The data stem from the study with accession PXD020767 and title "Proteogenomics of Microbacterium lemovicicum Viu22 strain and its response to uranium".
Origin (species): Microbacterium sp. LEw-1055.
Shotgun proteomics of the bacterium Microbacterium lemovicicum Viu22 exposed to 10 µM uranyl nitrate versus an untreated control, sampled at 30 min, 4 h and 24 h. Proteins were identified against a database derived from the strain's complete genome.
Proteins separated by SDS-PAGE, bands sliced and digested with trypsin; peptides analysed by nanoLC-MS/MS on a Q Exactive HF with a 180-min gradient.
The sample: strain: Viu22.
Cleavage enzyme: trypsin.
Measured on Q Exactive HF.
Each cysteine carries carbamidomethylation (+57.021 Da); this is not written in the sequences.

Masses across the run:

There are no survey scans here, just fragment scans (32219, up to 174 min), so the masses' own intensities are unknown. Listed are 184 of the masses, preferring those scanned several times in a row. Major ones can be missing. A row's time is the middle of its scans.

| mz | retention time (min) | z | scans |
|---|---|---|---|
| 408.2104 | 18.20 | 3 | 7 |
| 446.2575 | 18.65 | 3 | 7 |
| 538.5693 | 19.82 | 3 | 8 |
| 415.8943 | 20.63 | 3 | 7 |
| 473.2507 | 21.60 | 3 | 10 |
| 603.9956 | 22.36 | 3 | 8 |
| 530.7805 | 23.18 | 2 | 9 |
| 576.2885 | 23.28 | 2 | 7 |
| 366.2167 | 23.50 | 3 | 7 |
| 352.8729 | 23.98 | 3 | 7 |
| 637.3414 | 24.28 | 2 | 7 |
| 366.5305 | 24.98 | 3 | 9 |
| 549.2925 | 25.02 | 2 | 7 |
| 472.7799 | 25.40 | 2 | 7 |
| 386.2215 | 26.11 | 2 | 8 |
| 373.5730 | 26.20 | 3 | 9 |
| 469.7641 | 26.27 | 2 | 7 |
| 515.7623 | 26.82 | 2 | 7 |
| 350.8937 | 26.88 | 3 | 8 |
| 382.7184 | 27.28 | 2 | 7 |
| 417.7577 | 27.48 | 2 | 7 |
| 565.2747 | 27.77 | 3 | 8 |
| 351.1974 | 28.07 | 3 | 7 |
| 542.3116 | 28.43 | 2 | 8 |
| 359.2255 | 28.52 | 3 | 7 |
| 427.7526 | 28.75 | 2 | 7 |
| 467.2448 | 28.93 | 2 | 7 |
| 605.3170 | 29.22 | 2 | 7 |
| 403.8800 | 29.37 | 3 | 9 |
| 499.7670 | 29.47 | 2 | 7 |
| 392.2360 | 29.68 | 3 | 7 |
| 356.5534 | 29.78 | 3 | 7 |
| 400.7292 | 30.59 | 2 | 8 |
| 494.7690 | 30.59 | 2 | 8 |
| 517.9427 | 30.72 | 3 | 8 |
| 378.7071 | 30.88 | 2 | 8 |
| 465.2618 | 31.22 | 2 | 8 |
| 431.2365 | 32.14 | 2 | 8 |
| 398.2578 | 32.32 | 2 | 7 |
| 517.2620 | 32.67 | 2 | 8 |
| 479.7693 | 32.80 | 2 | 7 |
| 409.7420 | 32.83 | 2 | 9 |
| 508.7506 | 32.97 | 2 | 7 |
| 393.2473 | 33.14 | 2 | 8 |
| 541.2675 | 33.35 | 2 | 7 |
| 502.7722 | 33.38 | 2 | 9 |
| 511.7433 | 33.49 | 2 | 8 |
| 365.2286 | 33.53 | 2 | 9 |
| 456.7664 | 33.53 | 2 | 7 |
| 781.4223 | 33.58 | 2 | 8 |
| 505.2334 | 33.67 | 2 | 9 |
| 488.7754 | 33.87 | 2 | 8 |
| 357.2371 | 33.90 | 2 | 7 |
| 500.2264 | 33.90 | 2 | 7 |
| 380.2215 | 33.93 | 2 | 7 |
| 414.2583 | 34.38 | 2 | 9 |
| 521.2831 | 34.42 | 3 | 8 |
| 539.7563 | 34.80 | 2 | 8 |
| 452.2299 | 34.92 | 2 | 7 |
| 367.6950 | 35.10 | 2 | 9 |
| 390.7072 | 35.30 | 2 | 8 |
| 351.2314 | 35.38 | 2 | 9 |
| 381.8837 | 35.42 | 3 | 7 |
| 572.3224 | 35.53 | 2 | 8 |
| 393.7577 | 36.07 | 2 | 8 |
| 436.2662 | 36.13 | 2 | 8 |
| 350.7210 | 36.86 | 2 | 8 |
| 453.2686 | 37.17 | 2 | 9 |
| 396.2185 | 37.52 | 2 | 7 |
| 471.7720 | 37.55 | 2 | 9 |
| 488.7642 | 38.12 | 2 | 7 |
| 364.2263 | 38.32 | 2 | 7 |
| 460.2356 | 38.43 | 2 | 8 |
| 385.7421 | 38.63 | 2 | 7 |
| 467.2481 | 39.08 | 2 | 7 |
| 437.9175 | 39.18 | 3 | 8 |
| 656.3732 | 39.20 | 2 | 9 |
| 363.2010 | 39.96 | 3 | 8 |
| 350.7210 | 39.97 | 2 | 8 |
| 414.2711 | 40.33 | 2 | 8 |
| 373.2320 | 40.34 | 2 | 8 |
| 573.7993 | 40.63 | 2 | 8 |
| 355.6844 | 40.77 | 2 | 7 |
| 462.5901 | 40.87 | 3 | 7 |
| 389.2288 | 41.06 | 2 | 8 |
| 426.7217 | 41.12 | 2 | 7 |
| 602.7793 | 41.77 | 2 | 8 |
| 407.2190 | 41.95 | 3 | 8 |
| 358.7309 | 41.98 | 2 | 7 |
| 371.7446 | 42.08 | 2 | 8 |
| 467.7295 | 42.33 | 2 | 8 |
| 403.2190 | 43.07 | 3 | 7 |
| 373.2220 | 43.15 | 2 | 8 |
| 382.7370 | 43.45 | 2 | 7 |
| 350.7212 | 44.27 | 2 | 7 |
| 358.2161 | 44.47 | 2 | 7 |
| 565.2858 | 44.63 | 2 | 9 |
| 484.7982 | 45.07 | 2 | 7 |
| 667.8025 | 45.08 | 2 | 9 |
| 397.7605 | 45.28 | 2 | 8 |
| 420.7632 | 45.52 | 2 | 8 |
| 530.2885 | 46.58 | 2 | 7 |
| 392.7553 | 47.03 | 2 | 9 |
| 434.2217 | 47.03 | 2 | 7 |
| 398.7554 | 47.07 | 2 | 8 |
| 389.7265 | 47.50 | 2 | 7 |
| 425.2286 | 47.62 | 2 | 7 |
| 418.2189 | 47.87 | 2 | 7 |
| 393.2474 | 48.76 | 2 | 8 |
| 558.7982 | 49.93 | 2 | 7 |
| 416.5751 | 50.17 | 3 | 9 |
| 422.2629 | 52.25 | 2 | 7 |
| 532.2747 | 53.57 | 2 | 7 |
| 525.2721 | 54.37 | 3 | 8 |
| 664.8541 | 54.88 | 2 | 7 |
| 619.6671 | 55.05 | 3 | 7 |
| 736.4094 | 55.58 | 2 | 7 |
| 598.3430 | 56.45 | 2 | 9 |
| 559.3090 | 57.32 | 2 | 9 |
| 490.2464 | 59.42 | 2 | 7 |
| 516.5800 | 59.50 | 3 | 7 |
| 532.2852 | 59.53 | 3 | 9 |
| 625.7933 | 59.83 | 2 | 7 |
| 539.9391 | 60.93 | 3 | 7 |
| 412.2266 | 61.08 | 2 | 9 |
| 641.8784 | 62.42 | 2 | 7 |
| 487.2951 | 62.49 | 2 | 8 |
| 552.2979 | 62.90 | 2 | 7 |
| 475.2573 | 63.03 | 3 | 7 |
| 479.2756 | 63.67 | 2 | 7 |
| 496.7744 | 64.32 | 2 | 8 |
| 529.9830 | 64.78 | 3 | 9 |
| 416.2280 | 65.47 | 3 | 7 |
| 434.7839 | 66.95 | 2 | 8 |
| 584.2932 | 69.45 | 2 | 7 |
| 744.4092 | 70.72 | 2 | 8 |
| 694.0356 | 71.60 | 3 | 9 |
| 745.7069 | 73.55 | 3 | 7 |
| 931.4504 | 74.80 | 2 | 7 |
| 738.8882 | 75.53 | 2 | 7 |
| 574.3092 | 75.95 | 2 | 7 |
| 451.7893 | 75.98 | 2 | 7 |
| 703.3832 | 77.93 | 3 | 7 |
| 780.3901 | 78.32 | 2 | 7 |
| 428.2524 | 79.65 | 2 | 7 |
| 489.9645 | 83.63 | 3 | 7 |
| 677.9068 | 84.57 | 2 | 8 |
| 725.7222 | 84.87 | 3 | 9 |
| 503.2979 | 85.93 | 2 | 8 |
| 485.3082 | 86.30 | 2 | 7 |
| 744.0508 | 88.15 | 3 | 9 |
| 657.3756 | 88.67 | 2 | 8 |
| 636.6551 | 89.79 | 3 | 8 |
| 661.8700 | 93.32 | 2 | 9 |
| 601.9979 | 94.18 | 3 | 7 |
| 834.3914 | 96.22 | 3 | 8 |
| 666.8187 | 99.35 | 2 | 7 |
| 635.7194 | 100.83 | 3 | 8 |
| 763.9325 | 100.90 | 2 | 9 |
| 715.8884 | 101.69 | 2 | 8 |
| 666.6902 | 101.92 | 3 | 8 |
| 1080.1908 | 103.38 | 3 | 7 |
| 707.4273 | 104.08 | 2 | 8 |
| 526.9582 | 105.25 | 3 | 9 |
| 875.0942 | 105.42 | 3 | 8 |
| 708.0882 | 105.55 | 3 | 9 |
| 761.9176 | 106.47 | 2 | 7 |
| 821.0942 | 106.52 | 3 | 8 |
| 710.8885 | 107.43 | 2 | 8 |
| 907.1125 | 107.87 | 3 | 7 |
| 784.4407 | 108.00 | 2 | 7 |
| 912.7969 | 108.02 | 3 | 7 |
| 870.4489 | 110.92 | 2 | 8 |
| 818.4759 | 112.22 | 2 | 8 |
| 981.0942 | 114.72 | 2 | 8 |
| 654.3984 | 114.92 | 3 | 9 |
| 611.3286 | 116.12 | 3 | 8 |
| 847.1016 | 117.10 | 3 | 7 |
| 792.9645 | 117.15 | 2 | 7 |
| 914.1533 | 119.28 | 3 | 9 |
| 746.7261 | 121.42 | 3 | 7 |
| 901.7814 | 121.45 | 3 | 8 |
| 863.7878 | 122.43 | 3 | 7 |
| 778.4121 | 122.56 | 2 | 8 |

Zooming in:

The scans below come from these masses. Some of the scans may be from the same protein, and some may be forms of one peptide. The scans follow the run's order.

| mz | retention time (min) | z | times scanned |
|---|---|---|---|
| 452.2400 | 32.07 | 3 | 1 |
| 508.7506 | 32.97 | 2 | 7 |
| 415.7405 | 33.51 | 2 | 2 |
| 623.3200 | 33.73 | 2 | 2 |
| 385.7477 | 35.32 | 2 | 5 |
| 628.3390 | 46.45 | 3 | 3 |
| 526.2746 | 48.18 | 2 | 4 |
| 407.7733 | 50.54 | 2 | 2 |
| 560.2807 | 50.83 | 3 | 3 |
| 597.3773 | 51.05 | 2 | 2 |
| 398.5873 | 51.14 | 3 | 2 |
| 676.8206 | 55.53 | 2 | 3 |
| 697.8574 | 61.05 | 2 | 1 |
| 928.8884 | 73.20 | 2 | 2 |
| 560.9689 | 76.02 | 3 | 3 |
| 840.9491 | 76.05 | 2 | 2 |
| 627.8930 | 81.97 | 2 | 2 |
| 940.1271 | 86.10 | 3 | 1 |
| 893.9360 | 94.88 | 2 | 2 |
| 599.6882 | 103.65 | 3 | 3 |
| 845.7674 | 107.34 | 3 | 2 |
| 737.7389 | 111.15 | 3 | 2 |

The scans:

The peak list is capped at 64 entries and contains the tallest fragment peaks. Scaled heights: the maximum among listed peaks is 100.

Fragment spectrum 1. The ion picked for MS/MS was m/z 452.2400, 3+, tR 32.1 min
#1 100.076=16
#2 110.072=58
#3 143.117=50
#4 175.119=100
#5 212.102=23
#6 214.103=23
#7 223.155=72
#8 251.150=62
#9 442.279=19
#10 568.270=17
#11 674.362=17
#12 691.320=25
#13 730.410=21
Candidates:
* HITESINGSLQR (confidence 0.90)
Ions assigned:
y1 +R	175.119
y6	674.362
b2 +HI	251.150
b5 +TES	568.270
a2	223.155
immonium H	110.072

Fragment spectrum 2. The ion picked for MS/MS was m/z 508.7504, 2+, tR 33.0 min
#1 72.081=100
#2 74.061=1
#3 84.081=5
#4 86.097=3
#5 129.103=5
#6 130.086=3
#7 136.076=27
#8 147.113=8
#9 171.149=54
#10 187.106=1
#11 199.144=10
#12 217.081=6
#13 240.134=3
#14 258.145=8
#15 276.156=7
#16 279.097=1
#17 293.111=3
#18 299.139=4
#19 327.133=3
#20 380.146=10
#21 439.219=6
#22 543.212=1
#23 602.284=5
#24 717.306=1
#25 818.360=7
Candidates:
* VVTDYYEK (confidence 0.99)
From: Aconitate hydratase (acnA, A0A147EU82, Microbacterium testaceum)
Ions assigned:
y1 +K	147.113
y2 +E	276.156
y3 +Y	439.219
y4 +Y	602.284
y5 +D	717.306
y6 +T	818.360
b2 +VV	199.144
y1-18	129.103
y1-17	130.086
y2-18	258.145
a2	171.149
int. TD	217.081
int. DY	279.097
int. YE	293.111
int. YY-28	299.139
int. YY	327.133
int. TDY	380.146
int. TDYY	543.212
immonium V	72.081
immonium T	74.061
immonium K-17	84.081
immonium Y	136.076

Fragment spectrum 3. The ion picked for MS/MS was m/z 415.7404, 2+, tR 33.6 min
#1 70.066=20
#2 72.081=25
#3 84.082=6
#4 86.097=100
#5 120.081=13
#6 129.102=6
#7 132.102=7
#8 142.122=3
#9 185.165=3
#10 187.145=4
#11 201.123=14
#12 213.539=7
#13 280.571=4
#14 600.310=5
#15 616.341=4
Candidates:
* LTGRGDVL (confidence 0.90)
From: Sugar phosphate nucleotidyltransferase (NMQ05_06225, A0ACD4B9V6, Microbacterium maritypicum)
Ions assigned:
y1 +L	132.102
y6	616.341
b6	600.310
a2	187.145
immonium V	72.081
immonium L/I	86.097

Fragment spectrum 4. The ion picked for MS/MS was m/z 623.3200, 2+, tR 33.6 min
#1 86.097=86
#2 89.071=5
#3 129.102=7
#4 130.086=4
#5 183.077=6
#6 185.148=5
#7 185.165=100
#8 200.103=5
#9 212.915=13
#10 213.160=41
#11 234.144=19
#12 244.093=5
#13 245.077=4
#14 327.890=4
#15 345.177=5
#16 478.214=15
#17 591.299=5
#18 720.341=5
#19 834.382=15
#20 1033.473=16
Candidates:
* LVAQNELDESK (confidence 0.99)
Ions assigned:
y2 +SK	234.144
y4 +DE	478.214
y5 +L	591.299
y6 +E	720.341
y7 +N	834.382
y9 +AQ	1033.473
b2 +LV	213.160
y1-18	129.102
y1-17	130.086
y3-18	345.177
a2	185.165
int. AQ	200.103
int. NE	244.093
int. DE	245.077
immonium L/I	86.097

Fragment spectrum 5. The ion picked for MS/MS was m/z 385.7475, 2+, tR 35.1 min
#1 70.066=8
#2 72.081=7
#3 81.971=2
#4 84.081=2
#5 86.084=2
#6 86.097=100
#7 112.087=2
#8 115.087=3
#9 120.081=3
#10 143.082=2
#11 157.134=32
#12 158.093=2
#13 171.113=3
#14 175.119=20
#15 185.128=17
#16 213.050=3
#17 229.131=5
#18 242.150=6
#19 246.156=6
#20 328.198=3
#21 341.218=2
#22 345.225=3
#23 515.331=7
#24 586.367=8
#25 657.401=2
Candidates:
* IAAGLVAR (confidence 0.75)
* LAAGLVAR (confidence 0.20)
From: a variant or close relative of Aconitate hydratase (acnA, A0A147EU82, Microbacterium testaceum)
Ions assigned, taking the likeliest candidate:
y1 +R	175.119
y2 +A	246.156
y3 +V	345.225
y5 +GL	515.331
y6 +A	586.367
y7 +A	657.401
b2 +IA	185.128
y1-17	158.093
y2-17	229.131
y3-17	328.198
a2	157.134
int. AA-28	115.087
int. AA	143.082
int. GL	171.113
int. AGL	242.150
int. AGLV	341.218
immonium V	72.081
immonium L/I	86.097
immonium R-17	112.087

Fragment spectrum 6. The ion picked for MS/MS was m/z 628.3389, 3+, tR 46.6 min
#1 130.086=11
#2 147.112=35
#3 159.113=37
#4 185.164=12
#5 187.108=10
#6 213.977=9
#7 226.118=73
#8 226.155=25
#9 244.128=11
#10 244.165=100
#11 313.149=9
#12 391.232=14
Candidates:
* GSVISVGQKEHEQIFPK (confidence 0.90)
Ions assigned:
y1 +K	147.112
y2 +P	244.165
y3 +F	391.232
b3 +GSV	244.128
y1-17	130.086
y2-18	226.155
b3-18	226.118
int. SV-28	159.113
int. SV	187.108

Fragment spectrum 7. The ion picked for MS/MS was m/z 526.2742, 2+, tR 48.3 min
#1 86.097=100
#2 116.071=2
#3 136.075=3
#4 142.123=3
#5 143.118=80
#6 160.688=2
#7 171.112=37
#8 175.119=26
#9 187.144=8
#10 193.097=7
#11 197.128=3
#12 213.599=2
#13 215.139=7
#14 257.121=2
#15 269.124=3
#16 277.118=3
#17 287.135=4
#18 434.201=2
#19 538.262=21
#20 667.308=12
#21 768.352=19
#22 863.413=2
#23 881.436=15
Candidates:
* AVITESFER (confidence 0.99)
From: Aconitate hydratase (acnA, A0A147EU82, Microbacterium testaceum)
Ions assigned:
y1 +R	175.119
y4 +SFE	538.262
y5 +E	667.308
y6 +T	768.352
y7 +I	881.436
b2 +AV	171.112
y2-17	287.135
y3-17	434.201
a2	143.118
int. IT-28	187.144
int. IT-18	197.128
int. IT	215.139
int. FE	277.118
immonium L/I	86.097

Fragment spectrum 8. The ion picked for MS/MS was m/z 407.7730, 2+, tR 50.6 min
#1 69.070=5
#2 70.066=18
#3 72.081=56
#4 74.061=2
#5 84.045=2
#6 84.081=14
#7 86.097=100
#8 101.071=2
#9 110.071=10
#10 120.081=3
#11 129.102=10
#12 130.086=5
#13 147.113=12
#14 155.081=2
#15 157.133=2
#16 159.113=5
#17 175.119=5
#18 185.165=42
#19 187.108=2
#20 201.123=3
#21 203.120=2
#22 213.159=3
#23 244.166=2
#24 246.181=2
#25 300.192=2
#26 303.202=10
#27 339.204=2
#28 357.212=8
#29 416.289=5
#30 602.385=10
Candidates:
* VISVIGVK (confidence 0.99)
Ions assigned:
y1 +K	147.113
y2 +V	246.181
y3 +G	303.202
y4 +I	416.289
y6 +SV	602.385
b2 +VI	213.159
b3 +S	300.192
y1-18	129.102
y1-17	130.086
a2	185.165
int. SV-28	159.113
int. SV	187.108
int. IS	201.123
int. SVIG	357.212
immonium V	72.081
immonium K-17	84.081
immonium L/I	86.097

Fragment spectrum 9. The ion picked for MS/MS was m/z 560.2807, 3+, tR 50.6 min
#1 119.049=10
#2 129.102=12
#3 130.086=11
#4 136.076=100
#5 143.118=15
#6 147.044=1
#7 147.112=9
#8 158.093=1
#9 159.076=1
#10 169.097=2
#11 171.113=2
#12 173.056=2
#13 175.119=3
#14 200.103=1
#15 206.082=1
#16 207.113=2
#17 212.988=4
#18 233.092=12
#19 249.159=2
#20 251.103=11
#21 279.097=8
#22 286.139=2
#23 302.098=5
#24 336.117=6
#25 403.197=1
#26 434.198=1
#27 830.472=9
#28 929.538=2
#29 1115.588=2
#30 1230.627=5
Candidates:
* YDGIDGEVPRTESLK (confidence 0.99)
Ions assigned:
y1 +K	147.112
y7	830.472
y8 +V	929.538
y11 +DGE	1230.627
b2 +YD	279.097
b3 +G	336.117
y1-18	129.102
y1-17	130.086
a2	251.103
int. GI-28	143.118
int. GI	171.113
int. DG	173.056
int. DGI	286.139
int. DGE	302.098
immonium Y	136.076

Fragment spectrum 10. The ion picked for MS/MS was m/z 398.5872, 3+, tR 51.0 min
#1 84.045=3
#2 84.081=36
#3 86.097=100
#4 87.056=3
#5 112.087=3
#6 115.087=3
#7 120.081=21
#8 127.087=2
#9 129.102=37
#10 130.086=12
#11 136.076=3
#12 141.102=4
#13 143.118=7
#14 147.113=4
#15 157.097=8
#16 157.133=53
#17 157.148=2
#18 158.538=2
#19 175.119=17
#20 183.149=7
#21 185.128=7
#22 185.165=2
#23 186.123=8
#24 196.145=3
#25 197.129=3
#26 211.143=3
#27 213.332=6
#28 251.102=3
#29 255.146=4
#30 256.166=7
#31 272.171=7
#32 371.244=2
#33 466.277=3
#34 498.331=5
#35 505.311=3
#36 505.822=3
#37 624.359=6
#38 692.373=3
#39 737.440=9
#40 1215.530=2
Candidates:
* ALGVVLNRVPR (confidence 0.90)
Ions assigned:
y1 +R	175.119
y2 +P	272.171
y3 +V	371.244
y3^2	186.123
y9^2	505.311
b2 +AL	185.128
y2-17	255.146
y5-17	624.359
y6-17	737.440
a2	157.133
int. GV-28	129.102
int. GV	157.097
int. VP	197.129
int. GVV	256.166
immonium L/I	86.097
immonium N	87.056
immonium R-17	112.087

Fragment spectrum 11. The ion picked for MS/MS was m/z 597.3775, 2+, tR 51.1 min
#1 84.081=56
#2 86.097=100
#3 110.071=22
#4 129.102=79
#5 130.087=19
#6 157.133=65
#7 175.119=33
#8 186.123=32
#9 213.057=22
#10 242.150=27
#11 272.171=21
Candidates:
* ALGVVLNRVPR (confidence 0.90)
Ions assigned:
y1 +R	175.119
y2 +P	272.171
b3 +ALG	242.150
a2	157.133
immonium L/I	86.097

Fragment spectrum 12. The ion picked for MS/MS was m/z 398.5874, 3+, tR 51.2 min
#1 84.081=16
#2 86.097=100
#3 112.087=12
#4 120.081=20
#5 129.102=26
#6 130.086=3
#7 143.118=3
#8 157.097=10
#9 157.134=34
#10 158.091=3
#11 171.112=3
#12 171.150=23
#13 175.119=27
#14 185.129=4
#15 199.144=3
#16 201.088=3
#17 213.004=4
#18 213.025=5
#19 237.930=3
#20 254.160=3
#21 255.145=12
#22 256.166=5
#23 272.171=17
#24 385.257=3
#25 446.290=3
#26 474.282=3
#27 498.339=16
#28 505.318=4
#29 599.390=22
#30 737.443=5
The same precursor as scan 10 and at about the same time. Shared peaks include scan 10's b2, y1, y2 and y9^2.
Candidates:
* ALGVVLNRVPR (confidence 0.90)
Ions assigned:
y1 +R	175.119
y2 +P	272.171
y9^2	505.318
b2 +AL	185.129
y1-17	158.091
y2-18	254.160
y2-17	255.145
y6-17	737.443
a2	157.134
int. GV-28	129.102
int. LG-28	143.118
int. GV	157.097
int. LG	171.112
int. VV-28	171.150
int. VV	199.144
int. GVV	256.166
immonium L/I	86.097
immonium R-17	112.087

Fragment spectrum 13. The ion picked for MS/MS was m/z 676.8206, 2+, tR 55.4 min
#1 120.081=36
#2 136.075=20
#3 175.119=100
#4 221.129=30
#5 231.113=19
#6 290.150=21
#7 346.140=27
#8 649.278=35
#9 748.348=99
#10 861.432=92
Candidates:
* AGDTFIVTEEDR (confidence 0.70)
* AGDTFLVTEEDR (confidence 0.20)
Ions assigned, taking the likeliest candidate:
y1 +R	175.119
y2 +D	290.150
y5 +TEE	649.278
y6 +V	748.348
y7 +I	861.432
immonium F	120.081

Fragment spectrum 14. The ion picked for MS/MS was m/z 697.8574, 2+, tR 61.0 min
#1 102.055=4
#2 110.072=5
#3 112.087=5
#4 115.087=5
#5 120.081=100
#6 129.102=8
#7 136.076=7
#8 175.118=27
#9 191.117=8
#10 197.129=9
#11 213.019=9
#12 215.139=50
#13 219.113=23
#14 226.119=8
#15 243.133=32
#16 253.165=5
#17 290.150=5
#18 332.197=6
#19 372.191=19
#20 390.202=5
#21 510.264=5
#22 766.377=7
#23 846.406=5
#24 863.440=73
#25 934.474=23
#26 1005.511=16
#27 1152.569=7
Candidates:
* ELFAAPQQAYTR (confidence 0.99)
Ions assigned:
y1 +R	175.118
y4 +AYT	510.264
y6 +QQ	766.377
y7 +P	863.440
y8 +A	934.474
y9 +A	1005.511
y10 +F	1152.569
b2 +EL	243.133
b3 +F	390.202
y7-17	846.406
b3-18	372.191
a1	102.055
a2	215.139
int. FA-28	191.117
int. FA	219.113
int. PQ	226.119
int. FAA	290.150
int. LFA	332.197
immonium R-17	112.087
immonium F	120.081
immonium Y	136.076

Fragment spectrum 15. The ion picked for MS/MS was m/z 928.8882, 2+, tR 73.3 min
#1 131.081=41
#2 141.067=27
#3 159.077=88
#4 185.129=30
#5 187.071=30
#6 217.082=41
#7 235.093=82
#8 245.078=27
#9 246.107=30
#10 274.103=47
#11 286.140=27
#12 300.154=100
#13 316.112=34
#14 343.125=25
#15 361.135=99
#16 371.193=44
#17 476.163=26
Candidates:
* LADAVDEASEGSAFDSGTD (confidence 0.60)
Ions assigned:
y2 +TD	235.093
b2 +LA	185.129
b3 +D	300.154
b4 +A	371.193
y2-18	217.082
y3-18	274.103
y4-18	361.135
y5-18	476.163
int. AS-28	131.081
int. AS-18	141.067
int. AS	159.077
int. AD	187.071
int. DE	245.078
int. SGT	246.107
int. DAV	286.140
int. DEA	316.112

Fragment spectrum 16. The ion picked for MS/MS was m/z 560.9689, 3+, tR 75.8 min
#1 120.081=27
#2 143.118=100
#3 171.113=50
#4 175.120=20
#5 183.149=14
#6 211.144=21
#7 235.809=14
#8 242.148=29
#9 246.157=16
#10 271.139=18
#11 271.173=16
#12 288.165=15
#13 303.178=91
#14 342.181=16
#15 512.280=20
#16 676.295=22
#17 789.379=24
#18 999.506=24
Candidates:
* AVAAAGAVAPLIEEDARG (confidence 0.90)
Ions assigned:
y3 +ARG	303.178
y6 +EED	676.295
y7 +I	789.379
y9 +PL	999.506
b2 +AV	171.113
b3 +A	242.148
b7	512.280
a2	143.118
int. PL-28	183.149
int. PL	211.144
int. AAAG	271.139

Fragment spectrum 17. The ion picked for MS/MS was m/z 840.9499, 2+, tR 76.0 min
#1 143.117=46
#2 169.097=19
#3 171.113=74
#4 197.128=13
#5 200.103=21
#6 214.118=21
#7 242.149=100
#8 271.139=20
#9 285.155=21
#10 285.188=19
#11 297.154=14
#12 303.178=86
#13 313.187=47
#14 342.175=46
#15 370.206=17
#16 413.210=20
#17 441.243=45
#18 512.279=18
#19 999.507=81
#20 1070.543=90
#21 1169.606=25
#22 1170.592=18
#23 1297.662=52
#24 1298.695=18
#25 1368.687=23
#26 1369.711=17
Same neutral mass as scan 16, in a different charge state and at about the same time. The peaks in common include that scan's b2, b3, b7, y3 and y9.
Candidates:
* AVAAAGAVAPLIEEDARG (confidence 0.99)
Ions assigned:
y3 +ARG	303.178
y9	999.507
y10 +A	1070.543
y11 +V	1169.606
y13 +GA	1297.662
y14 +A	1368.687
b2 +AV	171.113
b3 +A	242.149
b4 +A	313.187
b6 +AG	441.243
b7 +A	512.279
a2	143.117
a4	285.188
int. AP	169.097
int. AAG	200.103
int. AAA	214.118
int. AAAG	271.139

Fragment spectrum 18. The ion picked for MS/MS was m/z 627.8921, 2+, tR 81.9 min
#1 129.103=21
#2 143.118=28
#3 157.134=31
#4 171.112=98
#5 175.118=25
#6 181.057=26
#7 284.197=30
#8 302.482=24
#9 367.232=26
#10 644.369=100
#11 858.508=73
Candidates:
* VAILTLPTTVAR (confidence 0.90)
Ions assigned:
y1 +R	175.118
y6	644.369
y8 +TL	858.508
b2 +VA	171.112
b3 +I	284.197
a2	143.118

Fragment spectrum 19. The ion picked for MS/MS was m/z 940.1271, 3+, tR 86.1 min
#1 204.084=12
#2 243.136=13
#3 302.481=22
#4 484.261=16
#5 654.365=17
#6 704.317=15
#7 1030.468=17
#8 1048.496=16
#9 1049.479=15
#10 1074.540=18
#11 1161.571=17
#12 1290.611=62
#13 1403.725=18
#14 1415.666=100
Candidates:
* TRTETDSLGSLEIPEDAYWGIHTAR (confidence 0.90)
Ions assigned:
y4	484.261
y6 +GI	654.365
y9 +AYW	1074.540
y12 +PED	1415.666
b6	704.317
b10	1048.496
b11 +L	1161.571
b12 +E	1290.611
b10-18	1030.468

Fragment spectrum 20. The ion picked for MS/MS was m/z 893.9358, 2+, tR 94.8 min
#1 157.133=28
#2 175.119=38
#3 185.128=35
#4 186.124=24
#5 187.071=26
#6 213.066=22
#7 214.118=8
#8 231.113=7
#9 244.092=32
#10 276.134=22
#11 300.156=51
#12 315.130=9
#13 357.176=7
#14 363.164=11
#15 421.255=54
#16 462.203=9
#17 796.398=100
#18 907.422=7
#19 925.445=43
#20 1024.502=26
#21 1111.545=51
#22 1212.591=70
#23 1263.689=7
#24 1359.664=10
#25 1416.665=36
Candidates:
* IADAGFTSVEPYDFVR (confidence 0.99)
Ions assigned:
y1 +R	175.119
y3 +FV	421.255
y6 +PYD	796.398
y7 +E	925.445
y8 +V	1024.502
y9 +S	1111.545
y10 +T	1212.591
y11 +F	1359.664
y12 +G	1416.665
b2 +IA	185.128
b3 +D	300.156
y7-18	907.422
a2	157.133
int. AD	187.071
int. DAG	244.092
int. AGF	276.134
int. ADAG	315.130

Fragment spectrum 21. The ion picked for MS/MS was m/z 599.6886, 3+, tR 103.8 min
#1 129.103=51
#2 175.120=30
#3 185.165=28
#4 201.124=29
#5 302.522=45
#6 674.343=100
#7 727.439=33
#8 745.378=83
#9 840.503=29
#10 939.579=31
Candidates:
* KVSLADLIVLAGNAGVEK (confidence 0.90)
Ions assigned:
y7	674.343
y8 +A	745.378
b7	727.439
b8 +I	840.503
b9 +V	939.579
y1-18	129.103
int. SL	201.124

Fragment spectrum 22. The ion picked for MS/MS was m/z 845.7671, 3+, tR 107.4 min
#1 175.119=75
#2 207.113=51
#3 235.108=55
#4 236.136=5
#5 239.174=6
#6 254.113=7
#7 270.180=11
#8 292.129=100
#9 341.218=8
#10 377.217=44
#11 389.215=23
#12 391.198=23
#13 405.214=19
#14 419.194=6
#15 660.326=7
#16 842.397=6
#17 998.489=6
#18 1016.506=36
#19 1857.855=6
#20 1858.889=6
Candidates:
* AYGIVPSSFLGALGADAGVERDVDR (confidence 0.90)
Ions assigned:
y1 +R	175.119
y3 +VD	389.215
y9	1016.506
b2 +AY	235.108
b3 +G	292.129
b4 +I	405.214
y9-18	998.489
a2	207.113
a4	377.217
int. GIV	270.180
int. PSSF	419.194

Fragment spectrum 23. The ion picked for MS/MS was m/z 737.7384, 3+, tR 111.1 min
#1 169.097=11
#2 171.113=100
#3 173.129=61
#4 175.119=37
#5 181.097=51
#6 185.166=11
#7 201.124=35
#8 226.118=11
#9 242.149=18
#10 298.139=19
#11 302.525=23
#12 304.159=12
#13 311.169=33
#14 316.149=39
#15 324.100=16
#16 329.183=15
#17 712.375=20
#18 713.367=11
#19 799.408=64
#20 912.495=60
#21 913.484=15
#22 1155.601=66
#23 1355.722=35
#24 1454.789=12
Candidates:
* IGASIDSIVSLGSVLSGTHLER (confidence 0.99)
Ions assigned:
y1 +R	175.119
y2 +E	304.159
y6	712.375
y7 +S	799.408
y8 +L	912.495
y11 +GSV	1155.601
y13 +SL	1355.722
y14 +V	1454.789
b2 +IG	171.113
b3 +A	242.149
b4 +S	329.183
b4-18	311.169
int. SI-28	173.129
int. SI	201.124
int. SID-18	298.139
int. SID	316.149

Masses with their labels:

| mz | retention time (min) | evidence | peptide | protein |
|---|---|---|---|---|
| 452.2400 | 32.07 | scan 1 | HITESINGSLQR | - |
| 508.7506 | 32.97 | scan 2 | VVTDYYEK | acnA |
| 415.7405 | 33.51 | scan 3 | LTGRGDVL | Sugar phosphate nucleotidyltransferase (A0ACD4B9V6) |
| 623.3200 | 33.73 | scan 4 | LVAQNELDESK | - |
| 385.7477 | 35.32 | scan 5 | IAAGLVAR (I or L uncertain) | a variant or close relative of acnA |
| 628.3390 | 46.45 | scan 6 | GSVISVGQKEHEQIFPK | - |
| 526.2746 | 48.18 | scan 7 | AVITESFER | acnA |
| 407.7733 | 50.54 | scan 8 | VISVIGVK | - |
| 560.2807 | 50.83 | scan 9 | YDGIDGEVPRTESLK | - |
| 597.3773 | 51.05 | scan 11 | ALGVVLNRVPR | - |
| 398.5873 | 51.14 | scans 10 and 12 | ALGVVLNRVPR | - |
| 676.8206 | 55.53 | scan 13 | AGDTFIVTEEDR (I or L uncertain) | - |
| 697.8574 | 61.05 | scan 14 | ELFAAPQQAYTR | - |
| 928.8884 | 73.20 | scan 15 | LADAVDEASEGSAFDSGTD (uncertain) | - |
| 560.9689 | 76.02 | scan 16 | AVAAAGAVAPLIEEDARG | - |
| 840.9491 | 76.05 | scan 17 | AVAAAGAVAPLIEEDARG | - |
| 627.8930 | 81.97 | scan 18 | VAILTLPTTVAR | - |
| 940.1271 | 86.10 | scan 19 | TRTETDSLGSLEIPEDAYWGIHTAR | - |
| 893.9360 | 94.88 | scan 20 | IADAGFTSVEPYDFVR | - |
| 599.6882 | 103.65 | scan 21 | KVSLADLIVLAGNAGVEK | - |
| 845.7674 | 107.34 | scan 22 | AYGIVPSSFLGALGADAGVERDVDR | - |
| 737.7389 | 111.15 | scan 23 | IGASIDSIVSLGSVLSGTHLER | - |

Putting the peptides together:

- Scans 2, 5 and 7: 3 peptides of Aconitate hydratase (acnA, A0A147EU82, Microbacterium testaceum) or of its close relatives.